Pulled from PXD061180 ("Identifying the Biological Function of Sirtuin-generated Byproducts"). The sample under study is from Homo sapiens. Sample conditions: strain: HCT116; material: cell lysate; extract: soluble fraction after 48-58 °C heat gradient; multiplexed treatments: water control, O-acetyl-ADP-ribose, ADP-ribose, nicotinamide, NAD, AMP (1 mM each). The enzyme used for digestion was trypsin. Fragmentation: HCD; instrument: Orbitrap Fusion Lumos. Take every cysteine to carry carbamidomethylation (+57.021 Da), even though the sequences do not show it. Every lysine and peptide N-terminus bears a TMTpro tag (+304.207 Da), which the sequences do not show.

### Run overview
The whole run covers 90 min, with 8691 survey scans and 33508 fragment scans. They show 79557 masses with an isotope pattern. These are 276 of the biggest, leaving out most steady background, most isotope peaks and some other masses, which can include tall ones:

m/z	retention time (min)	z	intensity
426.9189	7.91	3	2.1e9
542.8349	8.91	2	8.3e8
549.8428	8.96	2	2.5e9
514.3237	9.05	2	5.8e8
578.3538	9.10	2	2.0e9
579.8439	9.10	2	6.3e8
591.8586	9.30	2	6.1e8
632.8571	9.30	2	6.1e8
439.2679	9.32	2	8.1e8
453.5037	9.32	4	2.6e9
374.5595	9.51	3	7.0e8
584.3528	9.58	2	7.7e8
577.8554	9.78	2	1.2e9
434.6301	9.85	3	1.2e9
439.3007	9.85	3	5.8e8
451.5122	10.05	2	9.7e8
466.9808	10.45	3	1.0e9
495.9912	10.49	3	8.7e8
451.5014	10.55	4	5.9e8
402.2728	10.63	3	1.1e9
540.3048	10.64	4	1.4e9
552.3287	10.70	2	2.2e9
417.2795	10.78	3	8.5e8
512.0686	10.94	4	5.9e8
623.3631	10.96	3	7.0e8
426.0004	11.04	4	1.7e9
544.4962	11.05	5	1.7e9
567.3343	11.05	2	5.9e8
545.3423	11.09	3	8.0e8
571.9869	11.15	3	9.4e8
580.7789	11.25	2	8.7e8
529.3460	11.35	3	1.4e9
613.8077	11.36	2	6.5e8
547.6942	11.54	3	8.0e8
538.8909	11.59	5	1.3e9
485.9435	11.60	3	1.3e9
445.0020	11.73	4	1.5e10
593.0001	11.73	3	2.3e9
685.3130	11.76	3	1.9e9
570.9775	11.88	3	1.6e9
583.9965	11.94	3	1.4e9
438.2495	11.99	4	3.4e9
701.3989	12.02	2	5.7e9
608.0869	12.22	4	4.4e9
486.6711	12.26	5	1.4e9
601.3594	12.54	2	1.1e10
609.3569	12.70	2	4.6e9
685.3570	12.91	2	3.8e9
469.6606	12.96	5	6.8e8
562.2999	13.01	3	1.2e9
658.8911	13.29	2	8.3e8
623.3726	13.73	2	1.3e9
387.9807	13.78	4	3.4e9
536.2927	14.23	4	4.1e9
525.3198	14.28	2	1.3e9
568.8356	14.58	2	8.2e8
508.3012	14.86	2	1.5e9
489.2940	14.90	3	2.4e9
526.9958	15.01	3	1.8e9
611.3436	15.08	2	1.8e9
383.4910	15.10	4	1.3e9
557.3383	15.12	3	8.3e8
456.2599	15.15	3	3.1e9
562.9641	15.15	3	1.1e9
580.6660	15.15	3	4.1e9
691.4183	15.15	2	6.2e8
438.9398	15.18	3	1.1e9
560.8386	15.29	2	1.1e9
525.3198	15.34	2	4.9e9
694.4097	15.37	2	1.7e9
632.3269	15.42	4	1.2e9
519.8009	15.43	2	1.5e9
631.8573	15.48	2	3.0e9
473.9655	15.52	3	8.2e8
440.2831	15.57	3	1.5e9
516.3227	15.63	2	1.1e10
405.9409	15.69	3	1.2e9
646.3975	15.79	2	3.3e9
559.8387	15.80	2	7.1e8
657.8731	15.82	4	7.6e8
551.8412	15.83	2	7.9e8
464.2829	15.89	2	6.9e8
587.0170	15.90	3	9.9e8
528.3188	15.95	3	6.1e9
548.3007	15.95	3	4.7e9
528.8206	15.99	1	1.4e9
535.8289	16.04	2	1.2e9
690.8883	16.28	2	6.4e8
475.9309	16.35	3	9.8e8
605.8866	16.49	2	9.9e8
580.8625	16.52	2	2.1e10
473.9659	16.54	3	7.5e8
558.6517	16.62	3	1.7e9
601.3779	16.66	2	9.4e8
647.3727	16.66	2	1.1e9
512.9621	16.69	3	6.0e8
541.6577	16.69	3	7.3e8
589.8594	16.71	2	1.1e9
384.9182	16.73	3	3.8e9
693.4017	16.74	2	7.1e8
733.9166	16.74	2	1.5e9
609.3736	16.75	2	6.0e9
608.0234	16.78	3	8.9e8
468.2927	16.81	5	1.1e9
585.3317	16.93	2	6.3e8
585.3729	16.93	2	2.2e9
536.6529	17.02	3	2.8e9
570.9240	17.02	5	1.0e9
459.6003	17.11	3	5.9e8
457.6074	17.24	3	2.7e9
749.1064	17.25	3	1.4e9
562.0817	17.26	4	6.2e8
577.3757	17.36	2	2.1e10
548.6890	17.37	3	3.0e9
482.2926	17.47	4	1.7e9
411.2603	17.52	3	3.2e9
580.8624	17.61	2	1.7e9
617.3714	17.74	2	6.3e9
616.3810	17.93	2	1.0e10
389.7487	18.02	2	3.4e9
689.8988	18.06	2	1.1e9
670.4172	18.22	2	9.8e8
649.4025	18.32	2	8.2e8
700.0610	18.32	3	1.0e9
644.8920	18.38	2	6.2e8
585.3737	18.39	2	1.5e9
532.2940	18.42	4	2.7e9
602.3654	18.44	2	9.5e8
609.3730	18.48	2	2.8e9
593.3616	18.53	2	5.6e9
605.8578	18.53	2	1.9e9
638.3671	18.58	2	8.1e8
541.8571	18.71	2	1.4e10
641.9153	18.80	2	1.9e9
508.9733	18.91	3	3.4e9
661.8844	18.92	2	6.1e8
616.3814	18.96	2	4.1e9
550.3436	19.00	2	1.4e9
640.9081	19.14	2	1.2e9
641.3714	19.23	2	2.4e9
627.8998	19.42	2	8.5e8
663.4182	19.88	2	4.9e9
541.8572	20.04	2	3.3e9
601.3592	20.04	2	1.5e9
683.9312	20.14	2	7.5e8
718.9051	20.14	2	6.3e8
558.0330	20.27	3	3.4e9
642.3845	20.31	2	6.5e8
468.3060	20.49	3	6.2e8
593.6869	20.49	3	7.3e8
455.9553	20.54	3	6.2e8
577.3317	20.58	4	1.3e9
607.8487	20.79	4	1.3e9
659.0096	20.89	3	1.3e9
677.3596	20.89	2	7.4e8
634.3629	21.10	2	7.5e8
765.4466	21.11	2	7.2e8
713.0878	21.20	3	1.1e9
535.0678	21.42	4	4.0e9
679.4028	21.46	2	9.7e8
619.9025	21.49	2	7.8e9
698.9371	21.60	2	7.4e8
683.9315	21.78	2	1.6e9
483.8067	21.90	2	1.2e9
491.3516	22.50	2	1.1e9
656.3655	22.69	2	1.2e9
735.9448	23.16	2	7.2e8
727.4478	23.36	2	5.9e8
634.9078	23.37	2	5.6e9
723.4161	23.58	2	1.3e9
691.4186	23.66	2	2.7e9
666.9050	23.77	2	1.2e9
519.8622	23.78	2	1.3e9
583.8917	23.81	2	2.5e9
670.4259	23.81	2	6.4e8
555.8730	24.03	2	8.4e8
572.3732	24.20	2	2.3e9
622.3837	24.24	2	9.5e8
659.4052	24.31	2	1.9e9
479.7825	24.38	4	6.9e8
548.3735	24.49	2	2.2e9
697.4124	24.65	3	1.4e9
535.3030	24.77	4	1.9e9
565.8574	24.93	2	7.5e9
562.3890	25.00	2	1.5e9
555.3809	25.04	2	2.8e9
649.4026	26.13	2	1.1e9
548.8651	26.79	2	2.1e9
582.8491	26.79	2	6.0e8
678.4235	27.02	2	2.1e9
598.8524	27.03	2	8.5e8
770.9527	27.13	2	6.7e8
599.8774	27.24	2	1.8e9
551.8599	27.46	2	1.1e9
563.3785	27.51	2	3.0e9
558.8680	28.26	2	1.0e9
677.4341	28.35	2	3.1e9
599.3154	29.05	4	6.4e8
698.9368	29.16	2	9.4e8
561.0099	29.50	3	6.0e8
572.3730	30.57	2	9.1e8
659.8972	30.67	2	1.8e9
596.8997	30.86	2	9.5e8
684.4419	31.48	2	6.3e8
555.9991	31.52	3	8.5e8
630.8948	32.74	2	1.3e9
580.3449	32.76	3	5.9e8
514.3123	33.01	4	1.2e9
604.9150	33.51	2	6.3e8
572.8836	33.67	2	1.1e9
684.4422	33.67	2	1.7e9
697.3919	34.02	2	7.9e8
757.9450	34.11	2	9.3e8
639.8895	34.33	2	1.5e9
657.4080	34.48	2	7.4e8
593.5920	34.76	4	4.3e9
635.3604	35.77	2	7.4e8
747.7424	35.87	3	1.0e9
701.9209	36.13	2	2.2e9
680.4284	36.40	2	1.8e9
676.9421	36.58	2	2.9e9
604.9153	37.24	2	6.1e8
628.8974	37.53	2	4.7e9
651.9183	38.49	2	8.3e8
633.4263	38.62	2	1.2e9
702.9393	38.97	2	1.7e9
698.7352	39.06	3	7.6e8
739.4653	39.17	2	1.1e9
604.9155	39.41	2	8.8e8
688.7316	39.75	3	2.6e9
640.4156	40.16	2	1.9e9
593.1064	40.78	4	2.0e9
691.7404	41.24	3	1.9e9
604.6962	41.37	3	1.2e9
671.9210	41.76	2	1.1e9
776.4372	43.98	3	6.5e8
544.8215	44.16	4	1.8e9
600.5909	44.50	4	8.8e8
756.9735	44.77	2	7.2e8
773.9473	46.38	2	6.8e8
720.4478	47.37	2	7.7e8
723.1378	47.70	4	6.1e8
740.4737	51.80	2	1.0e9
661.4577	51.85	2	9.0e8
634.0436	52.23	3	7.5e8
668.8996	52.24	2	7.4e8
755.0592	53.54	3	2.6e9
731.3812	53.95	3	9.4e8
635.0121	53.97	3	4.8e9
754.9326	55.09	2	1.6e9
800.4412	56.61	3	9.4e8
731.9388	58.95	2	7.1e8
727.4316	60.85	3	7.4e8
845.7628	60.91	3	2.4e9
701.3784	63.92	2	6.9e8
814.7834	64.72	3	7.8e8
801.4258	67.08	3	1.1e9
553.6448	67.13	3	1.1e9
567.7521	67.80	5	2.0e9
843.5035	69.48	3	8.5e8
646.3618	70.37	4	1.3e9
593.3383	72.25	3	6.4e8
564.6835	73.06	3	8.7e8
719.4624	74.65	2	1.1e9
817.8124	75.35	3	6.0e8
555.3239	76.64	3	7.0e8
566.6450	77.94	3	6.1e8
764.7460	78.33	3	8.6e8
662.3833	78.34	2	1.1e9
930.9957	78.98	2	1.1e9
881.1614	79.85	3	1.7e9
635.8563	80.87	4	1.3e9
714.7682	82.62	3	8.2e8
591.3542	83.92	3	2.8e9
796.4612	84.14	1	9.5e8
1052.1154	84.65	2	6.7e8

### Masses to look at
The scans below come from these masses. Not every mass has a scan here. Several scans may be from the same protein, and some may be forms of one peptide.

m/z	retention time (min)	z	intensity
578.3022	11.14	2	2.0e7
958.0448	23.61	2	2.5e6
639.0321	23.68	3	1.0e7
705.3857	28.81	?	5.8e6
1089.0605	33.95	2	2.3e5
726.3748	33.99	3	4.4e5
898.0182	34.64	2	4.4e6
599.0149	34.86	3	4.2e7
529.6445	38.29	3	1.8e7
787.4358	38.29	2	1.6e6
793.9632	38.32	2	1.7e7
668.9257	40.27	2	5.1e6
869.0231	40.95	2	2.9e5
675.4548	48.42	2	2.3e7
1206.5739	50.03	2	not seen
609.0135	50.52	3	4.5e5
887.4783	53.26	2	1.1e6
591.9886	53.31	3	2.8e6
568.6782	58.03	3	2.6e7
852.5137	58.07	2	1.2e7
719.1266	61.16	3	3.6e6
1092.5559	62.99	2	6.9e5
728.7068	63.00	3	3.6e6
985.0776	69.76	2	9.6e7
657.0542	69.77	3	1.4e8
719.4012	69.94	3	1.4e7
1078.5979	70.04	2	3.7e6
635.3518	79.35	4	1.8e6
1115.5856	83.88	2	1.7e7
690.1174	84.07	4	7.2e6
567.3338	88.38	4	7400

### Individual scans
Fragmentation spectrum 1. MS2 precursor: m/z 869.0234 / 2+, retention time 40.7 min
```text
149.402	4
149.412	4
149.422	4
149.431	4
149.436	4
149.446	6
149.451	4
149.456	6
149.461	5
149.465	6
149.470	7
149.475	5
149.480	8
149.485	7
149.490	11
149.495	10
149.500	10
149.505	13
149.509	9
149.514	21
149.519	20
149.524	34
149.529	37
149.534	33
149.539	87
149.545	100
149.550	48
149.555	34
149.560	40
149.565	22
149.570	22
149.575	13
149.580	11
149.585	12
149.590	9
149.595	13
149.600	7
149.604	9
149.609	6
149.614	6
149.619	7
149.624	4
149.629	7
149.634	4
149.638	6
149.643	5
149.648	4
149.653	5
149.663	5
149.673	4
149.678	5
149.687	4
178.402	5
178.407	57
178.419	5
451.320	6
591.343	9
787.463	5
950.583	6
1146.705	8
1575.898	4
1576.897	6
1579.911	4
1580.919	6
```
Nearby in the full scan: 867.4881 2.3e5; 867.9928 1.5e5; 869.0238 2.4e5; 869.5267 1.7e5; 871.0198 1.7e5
Interpreted peaks: 451.320 -> y1, 591.343 -> b3, 787.463 -> b5, 950.583 -> y6, 1146.705 -> y8
Proposed sequence: GTQPVGSLELK
How sure: 90%
Competing matches: none
From: Transcription termination factor 2 (TTF2, Q9UNY4)

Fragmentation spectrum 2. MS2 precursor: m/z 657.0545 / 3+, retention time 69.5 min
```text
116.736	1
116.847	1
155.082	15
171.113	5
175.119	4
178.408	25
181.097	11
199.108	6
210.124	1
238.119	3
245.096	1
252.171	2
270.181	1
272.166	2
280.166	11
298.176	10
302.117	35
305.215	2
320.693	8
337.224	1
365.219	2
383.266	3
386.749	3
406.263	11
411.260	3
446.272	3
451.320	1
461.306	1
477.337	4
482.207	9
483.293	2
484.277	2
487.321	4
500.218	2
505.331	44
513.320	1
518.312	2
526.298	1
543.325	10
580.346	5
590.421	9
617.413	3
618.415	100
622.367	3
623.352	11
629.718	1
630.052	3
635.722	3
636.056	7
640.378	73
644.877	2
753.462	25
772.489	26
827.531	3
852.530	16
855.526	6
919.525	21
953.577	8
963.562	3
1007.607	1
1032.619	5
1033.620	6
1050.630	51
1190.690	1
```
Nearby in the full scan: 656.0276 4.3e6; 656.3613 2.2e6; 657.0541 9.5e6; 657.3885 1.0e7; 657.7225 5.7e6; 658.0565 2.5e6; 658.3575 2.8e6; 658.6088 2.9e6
Interpreted peaks: 155.082 -> PG internal, 171.113 -> GL internal, 175.119 -> y1, 181.097 -> PT-H2O internal, 199.108 -> PT internal, 245.096 -> M(+15.99)P internal, 272.166 -> y5++, 280.166 -> PTV-H2O internal, 298.176 -> PTV internal, 302.117 -> PGM(+15.99) internal, 305.215 -> tag ion, 320.693 -> y6++, 365.219 -> IPPG internal, 406.263 -> b1, 411.260 -> PTVI internal, 446.272 -> y4, 477.337 -> a2, 487.321 -> b2-H2O, 500.218 -> PGM(+15.99)PT internal, 505.331 -> b2, 526.298 -> y5-NH3, 543.325 -> y5, 590.421 -> a3, 618.415 -> b3, 622.367 -> y6-H2O, 623.352 -> y6-NH3, 635.722 -> precursor-CH4SO+++, 640.378 -> y6, 753.462 -> y7, 772.489 -> b5, 852.530 -> y8, 855.526 -> b6-CH4SO, 919.525 -> b6, 953.577 -> y9, 1032.619 -> y10-H2O, 1033.620 -> y10-H2O isotope, 1050.630 -> y10, 1190.690 -> y12-CH4SO
Proposed sequence: TVIPGM(+15.99)PTVIPPGLTR
How sure: 99%
Competing matches: none
From: Splicing factor 1 (SF1, Q15637)

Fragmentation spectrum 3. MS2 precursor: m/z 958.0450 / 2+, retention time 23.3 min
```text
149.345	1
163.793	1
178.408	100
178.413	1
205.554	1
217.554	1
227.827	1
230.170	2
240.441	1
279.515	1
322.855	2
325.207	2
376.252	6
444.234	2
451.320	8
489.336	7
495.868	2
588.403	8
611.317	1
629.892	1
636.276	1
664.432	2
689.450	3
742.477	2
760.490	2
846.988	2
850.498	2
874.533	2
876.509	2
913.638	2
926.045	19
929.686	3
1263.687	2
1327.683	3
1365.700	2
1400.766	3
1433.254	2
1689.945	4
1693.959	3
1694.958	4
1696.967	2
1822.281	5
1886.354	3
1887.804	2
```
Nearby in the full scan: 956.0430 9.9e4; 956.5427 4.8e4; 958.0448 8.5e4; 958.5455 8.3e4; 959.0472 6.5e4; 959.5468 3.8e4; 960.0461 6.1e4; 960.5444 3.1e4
Interpreted peaks: 376.252 -> b1, 451.320 -> y1, 489.336 -> b2, 588.403 -> b3, 664.432 -> y3, 689.450 -> b4, 742.477 -> b5-H2O, 760.490 -> b5, 874.533 -> b6, 876.509 -> y5-CH4SO, 926.045 -> precursor-CH4SO++, 1263.687 -> y9-CH4SO, 1327.683 -> y9, 1365.700 -> b10, 1400.766 -> b11-CH4SO
Proposed sequence: ALVTANTM(+15.99)ENVK
How sure: 99%
Competing matches: none
From: Splicing factor 1 (SF1, Q15637)

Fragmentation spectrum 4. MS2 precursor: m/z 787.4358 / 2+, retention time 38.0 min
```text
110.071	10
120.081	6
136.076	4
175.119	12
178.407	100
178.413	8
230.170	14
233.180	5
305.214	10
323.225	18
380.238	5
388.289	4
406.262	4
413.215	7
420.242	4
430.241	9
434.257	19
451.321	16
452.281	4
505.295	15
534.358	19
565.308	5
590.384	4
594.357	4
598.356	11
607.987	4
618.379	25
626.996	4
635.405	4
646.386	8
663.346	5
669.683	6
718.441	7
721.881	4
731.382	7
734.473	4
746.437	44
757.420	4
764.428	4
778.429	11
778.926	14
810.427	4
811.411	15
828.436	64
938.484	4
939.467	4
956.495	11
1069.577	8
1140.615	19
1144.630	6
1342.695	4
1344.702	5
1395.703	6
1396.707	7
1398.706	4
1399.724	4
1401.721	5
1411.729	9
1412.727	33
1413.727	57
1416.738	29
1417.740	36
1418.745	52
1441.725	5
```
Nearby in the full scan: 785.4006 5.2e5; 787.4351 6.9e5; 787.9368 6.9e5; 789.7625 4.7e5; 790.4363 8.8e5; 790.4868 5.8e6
Interpreted peaks: 120.081 -> immonium F, 175.119 -> y1, 305.214 -> tag ion, 406.262 -> a1, 413.215 -> y4-NH3, 430.241 -> y4, 434.257 -> b1, 505.295 -> b2, 590.384 -> a3, 618.379 -> b3, 718.441 -> a4, 731.382 -> y7, 746.437 -> b4, 778.429 -> precursor-H2O++, 778.926 -> precursor-NH3++, 810.427 -> y8-H2O, 811.411 -> y8-NH3, 828.436 -> y8, 938.484 -> y9-H2O, 939.467 -> y9-NH3, 956.495 -> y9, 1069.577 -> y10, 1140.615 -> y11, 1144.630 -> b8
Proposed sequence: EALQPPGFPSAR
How sure: 99%
Competing matches: none
From: Importin-13 (IPO13, O94829)

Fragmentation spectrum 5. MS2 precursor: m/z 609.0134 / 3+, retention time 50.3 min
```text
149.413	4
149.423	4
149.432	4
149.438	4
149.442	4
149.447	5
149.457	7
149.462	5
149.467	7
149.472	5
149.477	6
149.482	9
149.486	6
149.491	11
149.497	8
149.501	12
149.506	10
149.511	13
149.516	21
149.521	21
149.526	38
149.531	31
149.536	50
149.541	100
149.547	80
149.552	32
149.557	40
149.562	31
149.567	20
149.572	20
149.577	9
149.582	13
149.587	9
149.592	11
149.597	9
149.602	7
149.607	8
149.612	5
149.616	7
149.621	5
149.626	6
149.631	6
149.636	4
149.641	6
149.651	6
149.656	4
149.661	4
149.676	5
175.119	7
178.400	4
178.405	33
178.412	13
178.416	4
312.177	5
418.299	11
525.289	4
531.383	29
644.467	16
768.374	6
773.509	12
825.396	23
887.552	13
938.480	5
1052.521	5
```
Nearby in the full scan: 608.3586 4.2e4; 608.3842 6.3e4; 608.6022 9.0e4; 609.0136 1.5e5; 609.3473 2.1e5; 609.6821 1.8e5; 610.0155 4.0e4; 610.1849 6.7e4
Interpreted peaks: 175.119 -> y1, 312.177 -> y2, 418.299 -> b1, 525.289 -> y4, 531.383 -> b2, 644.467 -> b3, 768.374 -> y6, 773.509 -> b4, 825.396 -> y7, 887.552 -> b5, 938.480 -> y8, 1052.521 -> y9
Proposed sequence: LLLENLGNENVHR
How sure: 90%
Competing matches: none
From: Importin subunit beta-1 (KPNB1, Q14974)

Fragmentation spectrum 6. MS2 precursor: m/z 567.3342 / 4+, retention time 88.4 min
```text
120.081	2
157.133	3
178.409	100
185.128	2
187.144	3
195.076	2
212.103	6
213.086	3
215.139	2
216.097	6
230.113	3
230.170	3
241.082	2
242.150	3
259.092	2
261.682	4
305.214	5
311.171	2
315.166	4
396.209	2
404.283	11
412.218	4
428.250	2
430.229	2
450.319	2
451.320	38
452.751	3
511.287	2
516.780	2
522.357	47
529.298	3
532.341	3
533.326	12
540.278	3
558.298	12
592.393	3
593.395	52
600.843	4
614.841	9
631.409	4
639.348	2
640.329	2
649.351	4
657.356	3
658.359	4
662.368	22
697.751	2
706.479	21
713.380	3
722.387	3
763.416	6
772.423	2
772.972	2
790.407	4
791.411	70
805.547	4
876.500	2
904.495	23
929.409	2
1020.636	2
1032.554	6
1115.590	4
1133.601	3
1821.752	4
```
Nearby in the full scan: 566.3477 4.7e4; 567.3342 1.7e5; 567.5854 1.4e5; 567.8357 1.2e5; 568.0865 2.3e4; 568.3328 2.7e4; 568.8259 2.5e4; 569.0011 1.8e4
Interpreted peaks: 157.133 -> LA-CO internal, 185.128 -> LA internal, 187.144 -> TL-CO internal, 212.103 -> QT-H2O internal, 215.139 -> TL internal, 216.097 -> SQ internal, 230.113 -> QT internal, 241.082 -> EE-H2O internal, 242.150 -> IQ internal, 259.092 -> EE internal, 261.682 -> y2++, 305.214 -> tag ion, 315.166 -> SQV internal, 404.283 -> b1, 428.250 -> LSQV internal, 430.229 -> QTLS internal, 451.320 -> y1, 522.357 -> y2, 533.326 -> b2, 593.395 -> y3, 662.368 -> b3, 706.479 -> y4, 763.416 -> a4, 791.411 -> b4, 805.547 -> y5, 876.500 -> a5, 904.495 -> b5, 1020.636 -> y7, 1032.554 -> b6, 1115.590 -> b7-H2O, 1133.601 -> b7
Proposed sequence: VEEEIQTLSQVLAAK
How sure: 99%
Competing matches: none
From: Tumor protein D52 (TPD52, P55327)

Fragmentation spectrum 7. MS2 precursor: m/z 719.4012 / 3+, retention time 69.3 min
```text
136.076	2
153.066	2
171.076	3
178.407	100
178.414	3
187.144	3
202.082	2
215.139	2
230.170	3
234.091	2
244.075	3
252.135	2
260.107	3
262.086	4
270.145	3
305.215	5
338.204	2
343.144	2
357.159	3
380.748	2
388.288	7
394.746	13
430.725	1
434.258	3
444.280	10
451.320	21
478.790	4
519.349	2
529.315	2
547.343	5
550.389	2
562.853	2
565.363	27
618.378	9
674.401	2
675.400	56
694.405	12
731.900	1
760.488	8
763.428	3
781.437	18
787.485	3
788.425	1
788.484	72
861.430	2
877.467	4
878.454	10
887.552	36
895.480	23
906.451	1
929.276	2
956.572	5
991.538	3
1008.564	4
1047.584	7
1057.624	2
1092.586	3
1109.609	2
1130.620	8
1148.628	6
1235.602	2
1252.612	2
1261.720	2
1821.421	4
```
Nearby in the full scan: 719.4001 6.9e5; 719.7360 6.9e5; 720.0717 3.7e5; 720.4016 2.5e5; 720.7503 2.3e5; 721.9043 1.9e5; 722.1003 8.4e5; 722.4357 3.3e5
Interpreted peaks: 187.144 -> TL-CO internal, 202.082 -> NS internal, 215.139 -> TL internal, 234.091 -> CT-CO internal, 244.075 -> CT-H2O internal, 260.107 -> VC internal, 262.086 -> CT internal, 305.215 -> tag ion, 434.258 -> b1, 451.320 -> y1, 519.349 -> a2, 547.343 -> b2, 565.363 -> y2, 618.378 -> b3, 675.400 -> b4, 694.405 -> y3, 760.488 -> a5, 763.428 -> y4-H2O, 781.437 -> y4, 788.484 -> b5, 877.467 -> y5-H2O, 878.454 -> y5-NH3, 887.552 -> b6, 895.480 -> y5, 991.538 -> y6-NH3, 1008.564 -> y6, 1047.584 -> b7, 1092.586 -> y7-NH3, 1109.609 -> y7, 1130.620 -> b8-H2O, 1148.628 -> b8, 1252.612 -> y8-NH3, 1261.720 -> b9
Proposed sequence: ELAGIVCTLNSENK
How sure: 99%
Competing matches: none
From: THUMP domain-containing protein 1 (THUMPD1, Q9NXG2)

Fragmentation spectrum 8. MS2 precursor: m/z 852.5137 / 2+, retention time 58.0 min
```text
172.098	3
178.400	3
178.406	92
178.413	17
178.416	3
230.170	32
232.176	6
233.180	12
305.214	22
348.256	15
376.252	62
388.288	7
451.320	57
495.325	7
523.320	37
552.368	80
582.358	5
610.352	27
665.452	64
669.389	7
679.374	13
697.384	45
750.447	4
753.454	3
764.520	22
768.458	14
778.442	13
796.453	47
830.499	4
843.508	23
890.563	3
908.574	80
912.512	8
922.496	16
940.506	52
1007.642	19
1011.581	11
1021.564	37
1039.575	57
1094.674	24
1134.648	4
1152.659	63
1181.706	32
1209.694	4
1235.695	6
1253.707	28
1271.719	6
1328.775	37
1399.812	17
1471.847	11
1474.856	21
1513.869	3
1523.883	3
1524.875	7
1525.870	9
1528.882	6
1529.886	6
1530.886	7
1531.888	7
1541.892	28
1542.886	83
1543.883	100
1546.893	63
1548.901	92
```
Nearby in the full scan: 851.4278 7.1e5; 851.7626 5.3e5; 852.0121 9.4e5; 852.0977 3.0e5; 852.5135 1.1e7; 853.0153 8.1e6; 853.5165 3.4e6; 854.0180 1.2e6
Interpreted peaks: 305.214 -> tag ion, 348.256 -> a1, 376.252 -> b1, 451.320 -> y1, 495.325 -> a2, 523.320 -> b2, 552.368 -> y2, 582.358 -> a3, 610.352 -> b3, 665.452 -> y3, 669.389 -> a4, 679.374 -> b4-H2O, 697.384 -> b4, 764.520 -> y4, 768.458 -> a5, 778.442 -> b5-H2O, 796.453 -> b5, 843.508 -> precursor-H2O++, 890.563 -> y6-H2O, 908.574 -> y6, 912.512 -> a7, 922.496 -> b7-H2O, 940.506 -> b7, 1007.642 -> y7, 1011.581 -> a8, 1021.564 -> b8-H2O, 1039.575 -> b8, 1094.674 -> y8, 1134.648 -> b9-H2O, 1152.659 -> b9, 1181.706 -> y9, 1235.695 -> b10-H2O, 1253.707 -> b10, 1328.775 -> y10
Proposed sequence: AFSSVGSVITK
How sure: 99%
Competing matches: none
From: Tumor protein D52 (TPD52, P55327)

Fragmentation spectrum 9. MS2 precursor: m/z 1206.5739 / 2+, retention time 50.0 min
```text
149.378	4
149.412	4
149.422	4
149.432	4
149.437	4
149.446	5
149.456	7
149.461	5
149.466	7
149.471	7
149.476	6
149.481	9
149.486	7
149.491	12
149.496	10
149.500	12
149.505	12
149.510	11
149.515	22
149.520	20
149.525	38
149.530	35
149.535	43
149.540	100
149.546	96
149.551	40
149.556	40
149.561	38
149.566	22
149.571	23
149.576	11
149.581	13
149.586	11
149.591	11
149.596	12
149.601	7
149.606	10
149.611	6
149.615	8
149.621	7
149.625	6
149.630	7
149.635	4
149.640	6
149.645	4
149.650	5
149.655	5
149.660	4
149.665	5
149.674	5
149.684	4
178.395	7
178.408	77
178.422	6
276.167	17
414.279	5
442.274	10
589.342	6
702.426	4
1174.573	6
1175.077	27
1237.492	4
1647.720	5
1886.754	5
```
Interpreted peaks: 276.167 -> y2, 414.279 -> a1, 442.274 -> b1, 589.342 -> b2, 702.426 -> b3, 1174.573 -> precursor-CH4SO++, 1237.492 -> y10
Proposed sequence: HFIM(+15.99)QVVCEATQCPDTR
How sure: 90%
Competing matches: none
From: Importin subunit beta-1 (KPNB1, Q14974)

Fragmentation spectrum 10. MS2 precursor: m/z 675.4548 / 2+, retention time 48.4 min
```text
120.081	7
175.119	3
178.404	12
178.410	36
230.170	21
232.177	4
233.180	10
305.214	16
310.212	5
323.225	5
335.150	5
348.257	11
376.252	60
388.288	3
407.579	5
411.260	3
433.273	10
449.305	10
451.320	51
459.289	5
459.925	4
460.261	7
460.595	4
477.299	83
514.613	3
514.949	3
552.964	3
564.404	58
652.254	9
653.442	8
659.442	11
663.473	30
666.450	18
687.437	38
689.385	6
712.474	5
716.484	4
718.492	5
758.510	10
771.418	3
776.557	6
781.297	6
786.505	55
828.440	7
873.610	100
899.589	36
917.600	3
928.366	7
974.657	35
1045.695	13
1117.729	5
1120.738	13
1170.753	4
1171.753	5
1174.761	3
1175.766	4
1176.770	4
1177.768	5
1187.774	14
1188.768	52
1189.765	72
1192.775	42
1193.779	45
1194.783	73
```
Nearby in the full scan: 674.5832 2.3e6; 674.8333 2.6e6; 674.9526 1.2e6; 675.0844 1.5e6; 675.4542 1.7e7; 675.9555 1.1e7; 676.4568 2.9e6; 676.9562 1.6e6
Interpreted peaks: 305.214 -> tag ion, 310.212 -> PLV internal, 348.257 -> a1, 376.252 -> b1, 411.260 -> TPLV internal, 449.305 -> a2, 451.320 -> y1, 459.289 -> b2-H2O, 477.299 -> b2, 564.404 -> y2, 659.442 -> a4, 663.473 -> y3, 666.450 -> precursor-H2O++, 687.437 -> b4, 758.510 -> a5, 776.557 -> y4, 786.505 -> b5, 873.610 -> y5, 899.589 -> b6, 974.657 -> y6
Proposed sequence: ATPLVLK
How sure: 99%
Competing matches: none
From: Ectonucleoside triphosphate diphosphohydrolase 6 (ENTPD6, O75354)

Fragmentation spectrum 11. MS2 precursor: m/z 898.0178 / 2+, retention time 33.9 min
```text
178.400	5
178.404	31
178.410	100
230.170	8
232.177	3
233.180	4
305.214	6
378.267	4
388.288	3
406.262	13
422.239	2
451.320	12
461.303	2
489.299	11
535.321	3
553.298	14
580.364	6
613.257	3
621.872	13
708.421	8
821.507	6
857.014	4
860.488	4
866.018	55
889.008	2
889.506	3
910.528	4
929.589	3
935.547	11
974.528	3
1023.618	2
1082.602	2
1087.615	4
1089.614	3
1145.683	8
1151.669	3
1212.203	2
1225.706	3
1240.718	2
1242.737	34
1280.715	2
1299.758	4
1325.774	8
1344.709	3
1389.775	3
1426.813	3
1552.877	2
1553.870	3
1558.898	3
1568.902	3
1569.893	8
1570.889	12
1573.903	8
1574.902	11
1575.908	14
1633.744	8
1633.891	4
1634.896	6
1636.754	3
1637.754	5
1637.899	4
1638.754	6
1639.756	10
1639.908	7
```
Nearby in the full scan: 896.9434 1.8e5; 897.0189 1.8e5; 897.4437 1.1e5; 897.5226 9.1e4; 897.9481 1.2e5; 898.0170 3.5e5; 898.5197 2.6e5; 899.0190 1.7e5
Interpreted peaks: 305.214 -> tag ion, 378.267 -> a1, 406.262 -> b1, 422.239 -> PPIN internal, 451.320 -> y1, 489.299 -> b2-CH4SO, 535.321 -> PPINL internal, 553.298 -> b2, 580.364 -> y2, 621.872 -> y8++, 708.421 -> y3, 821.507 -> y4, 860.488 -> b5, 866.018 -> precursor-CH4SO++, 889.008 -> precursor-H2O++, 889.506 -> precursor-NH3++, 910.528 -> b6-CH4SO, 935.547 -> y5, 974.528 -> b6, 1023.618 -> b7-CH4SO, 1087.615 -> b7, 1145.683 -> y7, 1151.669 -> b8-CH4SO, 1225.706 -> y8-NH3, 1242.737 -> y8, 1280.715 -> b9-CH4SO, 1325.774 -> y9-CH4SO, 1344.709 -> b9, 1389.775 -> y9
Proposed sequence: TM(+15.99)PPINLQEK
How sure: 99%
Competing matches: none
From: Enhancer of mRNA-decapping protein 4 (EDC4, Q6P2E9)

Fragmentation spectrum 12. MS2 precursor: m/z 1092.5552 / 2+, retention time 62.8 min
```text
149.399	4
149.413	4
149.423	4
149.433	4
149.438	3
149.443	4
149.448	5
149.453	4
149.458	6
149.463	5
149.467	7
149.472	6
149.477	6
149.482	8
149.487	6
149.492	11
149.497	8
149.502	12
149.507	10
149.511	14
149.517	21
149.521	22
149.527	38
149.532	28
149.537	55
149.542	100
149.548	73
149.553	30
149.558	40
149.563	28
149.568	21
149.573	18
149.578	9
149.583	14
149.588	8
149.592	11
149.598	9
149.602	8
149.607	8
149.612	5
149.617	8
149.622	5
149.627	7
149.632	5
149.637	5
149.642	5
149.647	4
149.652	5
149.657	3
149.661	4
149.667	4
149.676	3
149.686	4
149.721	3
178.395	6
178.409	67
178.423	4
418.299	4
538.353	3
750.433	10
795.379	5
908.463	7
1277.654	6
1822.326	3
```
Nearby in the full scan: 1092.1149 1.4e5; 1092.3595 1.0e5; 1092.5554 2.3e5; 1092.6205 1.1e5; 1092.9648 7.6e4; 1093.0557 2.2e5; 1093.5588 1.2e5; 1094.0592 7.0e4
Interpreted peaks: 538.353 -> y2, 750.433 -> y4, 795.379 -> b4, 908.463 -> b5
Proposed sequence: WCGSIPWQDPDSK
How sure: 90%
Competing matches: none
From: Transcription termination factor 2 (TTF2, Q9UNY4)

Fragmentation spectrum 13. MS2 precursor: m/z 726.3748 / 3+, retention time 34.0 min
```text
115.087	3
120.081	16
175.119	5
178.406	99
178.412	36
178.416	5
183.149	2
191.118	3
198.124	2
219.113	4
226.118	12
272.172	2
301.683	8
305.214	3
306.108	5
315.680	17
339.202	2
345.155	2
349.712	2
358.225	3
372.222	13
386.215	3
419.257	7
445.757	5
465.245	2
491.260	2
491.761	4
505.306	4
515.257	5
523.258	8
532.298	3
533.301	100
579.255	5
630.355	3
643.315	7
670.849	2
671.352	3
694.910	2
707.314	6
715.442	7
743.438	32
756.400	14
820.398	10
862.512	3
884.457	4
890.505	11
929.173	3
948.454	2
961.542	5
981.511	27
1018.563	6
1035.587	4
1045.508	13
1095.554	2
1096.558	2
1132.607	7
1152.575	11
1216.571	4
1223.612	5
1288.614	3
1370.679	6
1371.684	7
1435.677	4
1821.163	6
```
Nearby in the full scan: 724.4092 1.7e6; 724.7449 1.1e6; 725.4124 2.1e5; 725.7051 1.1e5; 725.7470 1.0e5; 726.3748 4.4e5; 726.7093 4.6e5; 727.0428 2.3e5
Interpreted peaks: 120.081 -> immonium F, 175.119 -> y1, 191.118 -> FA-CO internal, 198.124 -> PQ-CO internal, 219.113 -> FA internal, 226.118 -> PQ internal, 305.214 -> tag ion, 339.202 -> PQL internal, 345.155 -> y5-H2O++, 386.215 -> y3-CH4SO, 419.257 -> b1, 491.260 -> y8-CH4SO++, 505.306 -> a2, 515.257 -> y4-CH4SO, 523.258 -> y8++, 533.301 -> b2, 579.255 -> y4, 630.355 -> b3, 643.315 -> y5-CH4SO, 707.314 -> y5, 715.442 -> a4, 743.438 -> b4, 756.400 -> y6-CH4SO, 820.398 -> y6, 862.512 -> a5, 884.457 -> y7-CH4SO, 890.505 -> b5, 948.454 -> y7, 961.542 -> b6, 981.511 -> y8-CH4SO, 1018.563 -> b7, 1045.508 -> y8, 1095.554 -> y9-CH4SO, 1096.558 -> y9-CH4SO isotope, 1132.607 -> b8, 1152.575 -> y10-CH4SO, 1216.571 -> y10, 1223.612 -> y11-CH4SO, 1370.679 -> y12-CH4SO, 1371.684 -> y12-CH4SO isotope
Proposed sequence: NNPLFAGNPQLQEQM(+15.99)R
How sure: 99%
Competing matches: none
From: Ubiquilin-1 (UBQLN1, Q9UMX0)

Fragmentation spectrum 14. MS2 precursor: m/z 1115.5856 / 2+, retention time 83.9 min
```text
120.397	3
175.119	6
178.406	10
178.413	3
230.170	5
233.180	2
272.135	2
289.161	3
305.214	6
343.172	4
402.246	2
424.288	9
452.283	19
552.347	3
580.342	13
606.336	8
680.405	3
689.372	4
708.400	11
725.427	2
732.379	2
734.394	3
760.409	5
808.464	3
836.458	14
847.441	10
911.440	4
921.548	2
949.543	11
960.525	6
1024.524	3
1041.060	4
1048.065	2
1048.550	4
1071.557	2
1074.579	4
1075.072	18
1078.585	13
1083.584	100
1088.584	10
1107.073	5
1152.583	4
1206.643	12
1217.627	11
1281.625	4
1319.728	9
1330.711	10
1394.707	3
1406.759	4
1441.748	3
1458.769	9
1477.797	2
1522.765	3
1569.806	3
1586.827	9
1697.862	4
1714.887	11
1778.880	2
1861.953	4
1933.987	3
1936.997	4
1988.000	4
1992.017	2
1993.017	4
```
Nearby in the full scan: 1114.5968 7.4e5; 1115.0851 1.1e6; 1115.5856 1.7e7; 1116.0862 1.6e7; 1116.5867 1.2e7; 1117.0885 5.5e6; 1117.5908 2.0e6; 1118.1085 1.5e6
Interpreted peaks: 175.119 -> y1, 272.135 -> y2-NH3, 289.161 -> y2, 305.214 -> tag ion, 402.246 -> y3, 424.288 -> a1, 452.283 -> b1, 552.347 -> a2, 580.342 -> b2, 606.336 -> y5, 680.405 -> a3, 689.372 -> y6-CH4SO, 708.400 -> b3, 760.409 -> y7-CH4SO, 808.464 -> a4, 836.458 -> b4, 847.441 -> y8-CH4SO, 911.440 -> y8, 921.548 -> a5, 949.543 -> b5, 960.525 -> y9-CH4SO, 1024.524 -> y9, 1078.585 -> b6, 1083.584 -> precursor-CH4SO++, 1088.584 -> y10-CH4SO, 1107.073 -> precursor-NH3++, 1152.583 -> y10, 1206.643 -> b7, 1217.627 -> y11-CH4SO, 1281.625 -> y11, 1319.728 -> b8, 1330.711 -> y12-CH4SO, 1394.707 -> y12, 1406.759 -> b9, 1458.769 -> y13-CH4SO, 1477.797 -> b10, 1522.765 -> y13, 1586.827 -> y14-CH4SO, 1714.887 -> y15-CH4SO, 1778.880 -> y15
Proposed sequence: FQQQLEQLSAM(+15.99)GFLNR
How sure: 99%
Competing matches: none
From: Ubiquilin-1 (UBQLN1, Q9UMX0)

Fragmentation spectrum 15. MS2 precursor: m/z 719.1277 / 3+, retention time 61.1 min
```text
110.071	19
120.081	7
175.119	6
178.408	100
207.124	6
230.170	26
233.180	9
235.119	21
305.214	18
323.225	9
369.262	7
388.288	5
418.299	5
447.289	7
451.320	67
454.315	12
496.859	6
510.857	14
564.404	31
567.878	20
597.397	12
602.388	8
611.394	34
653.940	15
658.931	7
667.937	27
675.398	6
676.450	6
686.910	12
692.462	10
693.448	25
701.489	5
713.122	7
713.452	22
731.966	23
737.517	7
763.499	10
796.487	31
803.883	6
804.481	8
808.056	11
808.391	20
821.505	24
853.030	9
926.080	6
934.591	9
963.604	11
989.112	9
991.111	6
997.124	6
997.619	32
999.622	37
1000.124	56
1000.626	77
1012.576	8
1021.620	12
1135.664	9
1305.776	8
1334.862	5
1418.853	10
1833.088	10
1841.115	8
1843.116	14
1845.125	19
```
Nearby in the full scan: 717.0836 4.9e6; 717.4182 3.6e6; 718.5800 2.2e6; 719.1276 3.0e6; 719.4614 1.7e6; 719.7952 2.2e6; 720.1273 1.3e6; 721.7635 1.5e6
Interpreted peaks: 305.214 -> tag ion, 369.262 -> b1++, 451.320 -> y1, 454.315 -> b3++, 510.857 -> b4++, 564.404 -> y2, 567.878 -> b5++, 602.388 -> b6-H2O++, 611.394 -> b6++, 658.931 -> b7-H2O++, 667.937 -> b7++, 693.448 -> y3, 713.122 -> precursor-H2O+++, 713.452 -> precursor-NH3+++, 731.966 -> b8++, 737.517 -> b1, 796.487 -> b9++, 804.481 -> y4-NH3, 821.505 -> y4, 853.030 -> b10++, 934.591 -> y5, 1021.620 -> y6, 1135.664 -> y7, 1305.776 -> y9, 1334.862 -> b7, 1418.853 -> y10
Proposed sequence: KLGINSLQELK
How sure: 99%
Competing matches: none
From: Tumor protein D52 (TPD52, P55327)

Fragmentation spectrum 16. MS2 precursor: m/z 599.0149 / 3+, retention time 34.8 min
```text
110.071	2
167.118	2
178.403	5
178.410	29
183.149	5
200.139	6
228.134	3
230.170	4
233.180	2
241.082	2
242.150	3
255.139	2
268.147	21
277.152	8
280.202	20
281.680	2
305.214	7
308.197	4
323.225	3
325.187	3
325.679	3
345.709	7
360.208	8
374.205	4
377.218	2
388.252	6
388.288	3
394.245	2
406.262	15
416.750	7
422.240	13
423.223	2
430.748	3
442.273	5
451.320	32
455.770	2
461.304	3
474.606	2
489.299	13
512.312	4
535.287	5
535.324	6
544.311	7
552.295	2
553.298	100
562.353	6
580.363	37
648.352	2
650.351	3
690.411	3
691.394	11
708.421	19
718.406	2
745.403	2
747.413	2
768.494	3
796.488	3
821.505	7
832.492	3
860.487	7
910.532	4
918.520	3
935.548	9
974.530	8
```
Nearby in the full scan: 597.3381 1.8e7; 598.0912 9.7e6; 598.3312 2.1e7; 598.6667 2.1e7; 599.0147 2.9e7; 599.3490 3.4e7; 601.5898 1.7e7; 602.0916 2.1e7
Same neutral mass as scan 11, in a different charge state. Recurring here: scan 11's b2, b5, b6, y1, y2, y3, y4 and y5.
Interpreted peaks: 200.139 -> IN-CO internal, 228.134 -> IN internal, 242.150 -> LQ internal, 281.680 -> y2-H2O++, 305.214 -> tag ion, 308.197 -> PPI internal, 325.187 -> PIN internal, 345.709 -> y3-H2O++, 406.262 -> b1, 422.240 -> PPIN internal, 451.320 -> y1, 489.299 -> b2-CH4SO, 535.287 -> b2-H2O, 535.324 -> PPINL internal, 553.298 -> b2, 562.353 -> y2-H2O, 580.363 -> y2, 650.351 -> b3, 690.411 -> y3-H2O, 691.394 -> y3-NH3, 708.421 -> y3, 796.488 -> b5-CH4SO, 821.505 -> y4, 832.492 -> a5, 860.487 -> b5, 910.532 -> b6-CH4SO, 918.520 -> y5-NH3, 935.548 -> y5, 974.530 -> b6
Proposed sequence: TM(+15.99)PPINLQEK
How sure: 99%
Competing matches: none
From: Enhancer of mRNA-decapping protein 4 (EDC4, Q6P2E9)

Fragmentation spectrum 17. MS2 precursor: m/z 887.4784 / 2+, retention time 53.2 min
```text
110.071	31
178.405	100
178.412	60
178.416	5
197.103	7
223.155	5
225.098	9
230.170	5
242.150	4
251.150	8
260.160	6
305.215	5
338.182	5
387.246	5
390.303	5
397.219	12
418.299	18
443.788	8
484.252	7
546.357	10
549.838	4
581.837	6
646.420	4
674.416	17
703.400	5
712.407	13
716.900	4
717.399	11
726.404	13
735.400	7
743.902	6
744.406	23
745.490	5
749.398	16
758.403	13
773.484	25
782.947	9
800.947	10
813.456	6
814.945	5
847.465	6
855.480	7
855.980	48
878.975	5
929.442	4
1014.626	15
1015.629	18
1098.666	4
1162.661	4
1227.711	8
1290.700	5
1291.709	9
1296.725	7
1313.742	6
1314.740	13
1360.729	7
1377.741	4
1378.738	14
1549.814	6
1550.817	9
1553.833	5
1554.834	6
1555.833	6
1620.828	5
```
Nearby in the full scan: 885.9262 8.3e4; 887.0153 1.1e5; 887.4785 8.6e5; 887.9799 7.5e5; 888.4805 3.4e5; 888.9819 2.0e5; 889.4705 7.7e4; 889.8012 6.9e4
Interpreted peaks: 110.071 -> immonium H, 242.150 -> y2-H2O, 260.160 -> y2, 305.215 -> tag ion, 338.182 -> SHI internal, 390.303 -> a1, 397.219 -> y3, 418.299 -> b1, 484.252 -> y4, 546.357 -> b2, 646.420 -> a3, 674.416 -> b3, 745.490 -> a4, 773.484 -> b4, 855.480 -> precursor-CH4SO++, 1014.626 -> b6, 1015.629 -> b6 isotope, 1290.700 -> b8, 1313.742 -> b9-CH4SO, 1377.741 -> b9
Proposed sequence: LQQVLQM(+15.99)ESHIQ
How sure: 99%
Competing matches: none
From: Importin subunit beta-1 (KPNB1, Q14974)

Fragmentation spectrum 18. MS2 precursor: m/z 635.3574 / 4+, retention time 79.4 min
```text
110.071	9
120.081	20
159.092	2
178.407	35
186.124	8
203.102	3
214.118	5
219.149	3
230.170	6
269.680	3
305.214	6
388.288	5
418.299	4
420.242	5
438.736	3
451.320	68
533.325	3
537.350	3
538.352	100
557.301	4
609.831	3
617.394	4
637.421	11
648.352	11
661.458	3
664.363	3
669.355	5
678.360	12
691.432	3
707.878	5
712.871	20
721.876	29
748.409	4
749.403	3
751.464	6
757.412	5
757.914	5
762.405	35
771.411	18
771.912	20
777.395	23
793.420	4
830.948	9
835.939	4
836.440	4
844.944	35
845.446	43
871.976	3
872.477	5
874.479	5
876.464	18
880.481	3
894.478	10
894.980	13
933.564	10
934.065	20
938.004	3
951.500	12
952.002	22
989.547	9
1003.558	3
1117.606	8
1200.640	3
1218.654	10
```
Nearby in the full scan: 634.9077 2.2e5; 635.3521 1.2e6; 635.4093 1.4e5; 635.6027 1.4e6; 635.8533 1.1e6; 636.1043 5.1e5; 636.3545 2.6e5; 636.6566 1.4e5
Interpreted peaks: 110.071 -> immonium H, 120.081 -> immonium F, 186.124 -> VN-CO internal, 214.118 -> VN internal, 269.680 -> y2++, 305.214 -> tag ion, 420.242 -> b1, 451.320 -> y1, 533.325 -> b2, 538.352 -> y2, 637.421 -> y3, 648.352 -> b3, 678.360 -> b9++, 712.871 -> b10-H2O++, 721.876 -> b10++, 749.403 -> a4, 751.464 -> y4, 762.405 -> b11-H2O++, 771.411 -> b11++, 771.912 -> b11++ isotope, 777.395 -> b4, 835.939 -> b12-H2O++, 836.440 -> b12-H2O++ isotope, 844.944 -> b12++, 845.446 -> b12++ isotope, 876.464 -> b5, 894.478 -> b13++, 894.980 -> b13++ isotope, 951.500 -> b14++, 952.002 -> b14++ isotope, 989.547 -> b6, 1117.606 -> b7, 1200.640 -> b8-H2O, 1218.654 -> b8
Proposed sequence: DLDEVLQTHSVFVNVSK
How sure: 99%
Competing matches: none
From: Ribosome maturation protein SBDS (SBDS, Q9Y3A5)

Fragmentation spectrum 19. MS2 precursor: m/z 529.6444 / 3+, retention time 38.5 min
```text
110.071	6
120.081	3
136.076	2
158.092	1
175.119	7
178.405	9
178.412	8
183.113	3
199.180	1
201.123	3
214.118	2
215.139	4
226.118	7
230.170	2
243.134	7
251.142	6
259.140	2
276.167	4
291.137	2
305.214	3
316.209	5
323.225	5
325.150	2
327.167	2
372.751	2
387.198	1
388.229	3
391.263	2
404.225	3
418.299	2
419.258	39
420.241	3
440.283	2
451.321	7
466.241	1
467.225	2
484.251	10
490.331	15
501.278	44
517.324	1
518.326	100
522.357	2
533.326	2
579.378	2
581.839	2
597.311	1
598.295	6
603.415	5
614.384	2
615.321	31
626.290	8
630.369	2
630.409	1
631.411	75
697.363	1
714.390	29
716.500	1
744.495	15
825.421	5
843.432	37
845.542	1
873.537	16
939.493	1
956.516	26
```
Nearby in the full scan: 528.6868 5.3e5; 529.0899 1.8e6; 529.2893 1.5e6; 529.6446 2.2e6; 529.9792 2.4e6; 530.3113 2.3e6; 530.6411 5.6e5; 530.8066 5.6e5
Interpreted peaks: 158.092 -> y1-NH3, 175.119 -> y1, 214.118 -> VN internal, 215.139 -> IE-CO internal, 226.118 -> PQ internal, 243.134 -> IE internal, 251.142 -> y4++, 259.140 -> y2-NH3, 276.167 -> y2, 305.214 -> tag ion, 327.167 -> PQT internal, 387.198 -> y3-NH3, 391.263 -> a1, 404.225 -> y3, 419.258 -> b1, 484.251 -> y4-NH3, 490.331 -> a2, 501.278 -> y4, 518.326 -> b2, 597.311 -> y5-H2O, 598.295 -> y5-NH3, 603.415 -> a3, 614.384 -> b3-NH3, 615.321 -> y5, 631.411 -> b3, 697.363 -> y6-NH3, 714.390 -> y6, 716.500 -> a4, 744.495 -> b4, 825.421 -> y7-H2O, 843.432 -> y7, 845.542 -> a5, 873.537 -> b5, 939.493 -> y8-NH3, 956.516 -> y8
Proposed sequence: NVLIEVNPQTR
How sure: 99%
Competing matches: none
From: Ribosomal RNA small subunit methyltransferase NEP1 (EMG1, Q92979)

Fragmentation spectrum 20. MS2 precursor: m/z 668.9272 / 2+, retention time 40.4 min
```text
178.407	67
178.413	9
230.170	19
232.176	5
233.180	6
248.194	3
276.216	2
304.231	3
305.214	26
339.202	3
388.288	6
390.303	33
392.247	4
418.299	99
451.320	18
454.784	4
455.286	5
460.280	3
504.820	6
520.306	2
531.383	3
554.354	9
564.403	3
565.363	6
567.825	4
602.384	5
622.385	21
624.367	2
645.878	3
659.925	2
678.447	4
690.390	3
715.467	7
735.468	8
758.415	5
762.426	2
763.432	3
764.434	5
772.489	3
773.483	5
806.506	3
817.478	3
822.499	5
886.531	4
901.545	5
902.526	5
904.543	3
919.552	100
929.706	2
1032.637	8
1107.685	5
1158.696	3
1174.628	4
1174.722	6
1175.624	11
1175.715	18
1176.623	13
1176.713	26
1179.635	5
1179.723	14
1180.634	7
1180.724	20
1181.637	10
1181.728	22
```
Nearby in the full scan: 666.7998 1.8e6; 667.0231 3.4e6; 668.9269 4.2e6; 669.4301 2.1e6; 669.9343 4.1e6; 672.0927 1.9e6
Interpreted peaks: 305.214 -> tag ion, 390.303 -> a1, 418.299 -> b1, 451.320 -> y1, 460.280 -> y6++, 565.363 -> y2, 602.384 -> b3, 622.385 -> y3, 659.925 -> precursor-H2O++, 715.467 -> b4, 735.468 -> y4, 772.489 -> b5, 822.499 -> y5, 886.531 -> b6, 901.545 -> y6-H2O, 902.526 -> y6-NH3, 919.552 -> y6
Proposed sequence: LPSLGNK
How sure: 99%
Competing matches: none
From: Cystine/glutamate transporter (SLC7A11, Q9UPY5)

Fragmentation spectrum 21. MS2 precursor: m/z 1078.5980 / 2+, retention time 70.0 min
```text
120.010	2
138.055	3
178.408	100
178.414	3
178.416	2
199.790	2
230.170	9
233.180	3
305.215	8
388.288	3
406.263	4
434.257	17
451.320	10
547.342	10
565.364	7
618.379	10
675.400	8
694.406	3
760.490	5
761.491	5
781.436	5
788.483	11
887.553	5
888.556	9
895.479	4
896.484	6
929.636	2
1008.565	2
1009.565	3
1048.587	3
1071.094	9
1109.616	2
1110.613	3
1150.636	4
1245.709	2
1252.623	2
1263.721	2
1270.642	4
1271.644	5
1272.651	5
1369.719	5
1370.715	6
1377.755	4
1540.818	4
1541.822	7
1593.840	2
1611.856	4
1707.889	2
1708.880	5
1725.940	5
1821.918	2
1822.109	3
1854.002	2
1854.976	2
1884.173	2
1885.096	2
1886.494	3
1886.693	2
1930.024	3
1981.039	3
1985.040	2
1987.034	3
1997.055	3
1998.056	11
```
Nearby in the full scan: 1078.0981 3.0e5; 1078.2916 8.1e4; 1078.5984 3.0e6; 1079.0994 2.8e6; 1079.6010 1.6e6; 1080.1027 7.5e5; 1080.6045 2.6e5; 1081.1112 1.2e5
The same neutral mass as scan 7, in a different charge state. Recurring here: that scan's b6, y1, y2, y3, y4, y5, y6 and y7.
Interpreted peaks: 305.215 -> tag ion, 406.263 -> a1, 434.257 -> b1, 451.320 -> y1, 547.342 -> b2, 565.364 -> y2, 618.379 -> b3, 675.400 -> b4, 694.406 -> y3, 760.490 -> a5, 781.436 -> y4, 788.483 -> b5, 887.553 -> b6, 895.479 -> y5, 1008.565 -> y6, 1109.616 -> y7, 1252.623 -> y8-NH3
Proposed sequence: ELAGIVCTLNSENK
How sure: 99%
Competing matches: none
From: THUMP domain-containing protein 1 (THUMPD1, Q9NXG2)

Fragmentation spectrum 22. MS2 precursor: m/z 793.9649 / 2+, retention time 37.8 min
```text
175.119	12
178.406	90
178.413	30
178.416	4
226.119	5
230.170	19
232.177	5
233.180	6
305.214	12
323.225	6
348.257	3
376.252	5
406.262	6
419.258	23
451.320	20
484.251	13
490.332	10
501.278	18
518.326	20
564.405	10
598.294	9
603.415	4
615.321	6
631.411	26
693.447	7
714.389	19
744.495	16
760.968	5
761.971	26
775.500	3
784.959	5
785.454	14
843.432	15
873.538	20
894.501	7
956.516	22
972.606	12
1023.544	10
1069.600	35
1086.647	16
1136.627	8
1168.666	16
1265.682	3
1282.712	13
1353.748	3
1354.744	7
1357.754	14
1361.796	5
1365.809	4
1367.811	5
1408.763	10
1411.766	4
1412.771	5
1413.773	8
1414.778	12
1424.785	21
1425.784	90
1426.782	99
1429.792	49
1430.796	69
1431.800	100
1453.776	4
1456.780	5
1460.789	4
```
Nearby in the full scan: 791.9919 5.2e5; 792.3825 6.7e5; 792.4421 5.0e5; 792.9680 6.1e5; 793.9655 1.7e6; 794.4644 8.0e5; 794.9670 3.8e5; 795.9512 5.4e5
Same neutral mass as scan 19, in a different charge state. Recurring here: that scan's b4, b5, y1, y4, y5, y6, y7 and y8.
Interpreted peaks: 175.119 -> y1, 305.214 -> tag ion, 419.258 -> b1, 484.251 -> y4-NH3, 490.332 -> a2, 501.278 -> y4, 518.326 -> b2, 598.294 -> y5-NH3, 603.415 -> a3, 615.321 -> y5, 631.411 -> b3, 714.389 -> y6, 744.495 -> b4, 784.959 -> precursor-H2O++, 785.454 -> precursor-NH3++, 843.432 -> y7, 873.538 -> b5, 956.516 -> y8, 972.606 -> b6, 1069.600 -> y9, 1086.647 -> b7, 1168.666 -> y10
Proposed sequence: NVLIEVNPQTR
How sure: 99%
Competing matches: none
From: Ribosomal RNA small subunit methyltransferase NEP1 (EMG1, Q92979)

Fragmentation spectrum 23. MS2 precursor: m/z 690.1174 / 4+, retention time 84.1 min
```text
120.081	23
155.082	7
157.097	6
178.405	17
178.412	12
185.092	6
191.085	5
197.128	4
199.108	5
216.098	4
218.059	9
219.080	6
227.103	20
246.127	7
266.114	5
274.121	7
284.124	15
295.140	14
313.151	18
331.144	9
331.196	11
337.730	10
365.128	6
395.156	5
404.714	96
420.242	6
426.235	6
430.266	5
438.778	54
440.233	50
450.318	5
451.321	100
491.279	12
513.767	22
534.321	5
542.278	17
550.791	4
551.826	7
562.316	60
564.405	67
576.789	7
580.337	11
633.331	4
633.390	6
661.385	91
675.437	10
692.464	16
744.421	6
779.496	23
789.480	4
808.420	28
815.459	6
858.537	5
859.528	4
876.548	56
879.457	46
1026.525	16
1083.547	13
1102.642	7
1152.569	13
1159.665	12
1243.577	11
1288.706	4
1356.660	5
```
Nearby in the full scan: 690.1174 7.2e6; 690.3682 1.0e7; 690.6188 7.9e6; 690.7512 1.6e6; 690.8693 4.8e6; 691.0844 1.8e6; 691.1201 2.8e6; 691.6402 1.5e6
Interpreted peaks: 120.081 -> immonium F, 155.082 -> GP internal, 157.097 -> PS-CO internal, 185.092 -> PS internal, 191.085 -> M(+15.99)A-CO internal, 199.108 -> PE-CO internal, 216.098 -> SQ internal, 218.059 -> GC internal, 219.080 -> M(+15.99)A internal, 227.103 -> PE internal, 246.127 -> CI-CO internal, 266.114 -> EGP-H2O internal, 274.121 -> CI internal, 284.124 -> EGP internal, 295.140 -> PSQ-H2O internal, 313.151 -> PSQ internal, 331.144 -> GCI internal, 365.128 -> FGC internal, 420.242 -> b1, 426.235 -> PSQL internal, 430.266 -> y5-NH3++, 438.778 -> y5++, 451.321 -> y1, 491.279 -> b2, 534.321 -> a3, 551.826 -> y7++, 562.316 -> b3, 564.405 -> y2, 580.337 -> y8++, 633.390 -> a4, 661.385 -> b4, 675.437 -> y3-NH3, 692.464 -> y3, 744.421 -> b5-CH4SO, 779.496 -> y4, 808.420 -> b5, 815.459 -> b6-CH4SO, 858.537 -> y5-H2O, 859.528 -> y5-NH3, 876.548 -> y5, 879.457 -> b6, 1026.525 -> b7, 1083.547 -> b8, 1102.642 -> y7, 1159.665 -> y8, 1243.577 -> b9, 1288.706 -> y9, 1356.660 -> b10
Proposed sequence: DAAVM(+15.99)AFGCILEGPEPSQLK
How sure: 99%
Competing matches: none
From: Importin subunit beta-1 (KPNB1, Q14974)

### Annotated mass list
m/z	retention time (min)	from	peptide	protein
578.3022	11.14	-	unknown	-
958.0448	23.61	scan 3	ALVTANTM(+15.99)ENVK	SF1
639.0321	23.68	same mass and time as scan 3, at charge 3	ALVTANTM(+15.99)ENVK	SF1
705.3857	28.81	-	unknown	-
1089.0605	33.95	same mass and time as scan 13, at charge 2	NNPLFAGNPQLQEQM(+15.99)R	UBQLN1
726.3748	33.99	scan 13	NNPLFAGNPQLQEQM(+15.99)R	UBQLN1
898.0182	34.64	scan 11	TM(+15.99)PPINLQEK	EDC4
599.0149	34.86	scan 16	TM(+15.99)PPINLQEK	EDC4
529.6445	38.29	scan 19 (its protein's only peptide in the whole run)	NVLIEVNPQTR	EMG1 (rests on one peptide)
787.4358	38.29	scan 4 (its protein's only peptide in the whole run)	EALQPPGFPSAR	IPO13 (rests on one peptide)
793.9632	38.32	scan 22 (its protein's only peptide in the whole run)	NVLIEVNPQTR	EMG1 (rests on one peptide)
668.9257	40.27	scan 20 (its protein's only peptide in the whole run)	LPSLGNK	SLC7A11 (rests on one peptide)
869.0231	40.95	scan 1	GTQPVGSLELK	TTF2
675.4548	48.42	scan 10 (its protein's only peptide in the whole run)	ATPLVLK	ENTPD6 (rests on one peptide)
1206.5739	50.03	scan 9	HFIM(+15.99)QVVCEATQCPDTR	KPNB1
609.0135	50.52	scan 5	LLLENLGNENVHR	KPNB1
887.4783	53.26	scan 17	LQQVLQM(+15.99)ESHIQ	KPNB1
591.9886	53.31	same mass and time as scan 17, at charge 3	LQQVLQM(+15.99)ESHIQ	KPNB1
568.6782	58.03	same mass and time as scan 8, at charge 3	AFSSVGSVITK	TPD52
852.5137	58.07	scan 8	AFSSVGSVITK	TPD52
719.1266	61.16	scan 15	KLGINSLQELK	TPD52
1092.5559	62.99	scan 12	WCGSIPWQDPDSK	TTF2
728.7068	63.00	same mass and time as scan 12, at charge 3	WCGSIPWQDPDSK	TTF2
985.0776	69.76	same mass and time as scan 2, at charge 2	TVIPGM(+15.99)PTVIPPGLTR	SF1
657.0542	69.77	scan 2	TVIPGM(+15.99)PTVIPPGLTR	SF1
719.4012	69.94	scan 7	ELAGIVCTLNSENK	THUMPD1
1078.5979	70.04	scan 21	ELAGIVCTLNSENK	THUMPD1
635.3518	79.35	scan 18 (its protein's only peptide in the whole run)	DLDEVLQTHSVFVNVSK	SBDS (rests on one peptide)
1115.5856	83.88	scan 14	FQQQLEQLSAM(+15.99)GFLNR	UBQLN1
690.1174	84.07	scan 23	DAAVM(+15.99)AFGCILEGPEPSQLK	KPNB1
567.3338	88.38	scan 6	VEEEIQTLSQVLAAK	TPD52

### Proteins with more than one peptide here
- Scans 1 and 12: 2 peptides of Transcription termination factor 2 (TTF2, Q9UNY4). These scans cover residues 88-100 and 499-509 of its 1162 residues.
- Scans 2 and 3: 2 peptides of Splicing factor 1 (SF1, Q15637). These scans cover residues 31-46 and 205-216 of its 639 residues.
- Scans 5, 9, 17 and 23: 4 peptides of Importin subunit beta-1 (KPNB1, Q14974). These scans cover residues 216-232, 384-403, 558-569 and 695-707 of its 876 residues.
- Scans 6, 8 and 15: 3 peptides of Tumor protein D52 (TPD52, P55327). These scans cover residues 86-100, 110-120 and 153-163 of its 224 residues.
- Scans 13 and 14: 2 peptides of Ubiquilin-1 (UBQLN1, Q9UMX0). These scans cover residues 420-435 and 547-562 of its 589 residues.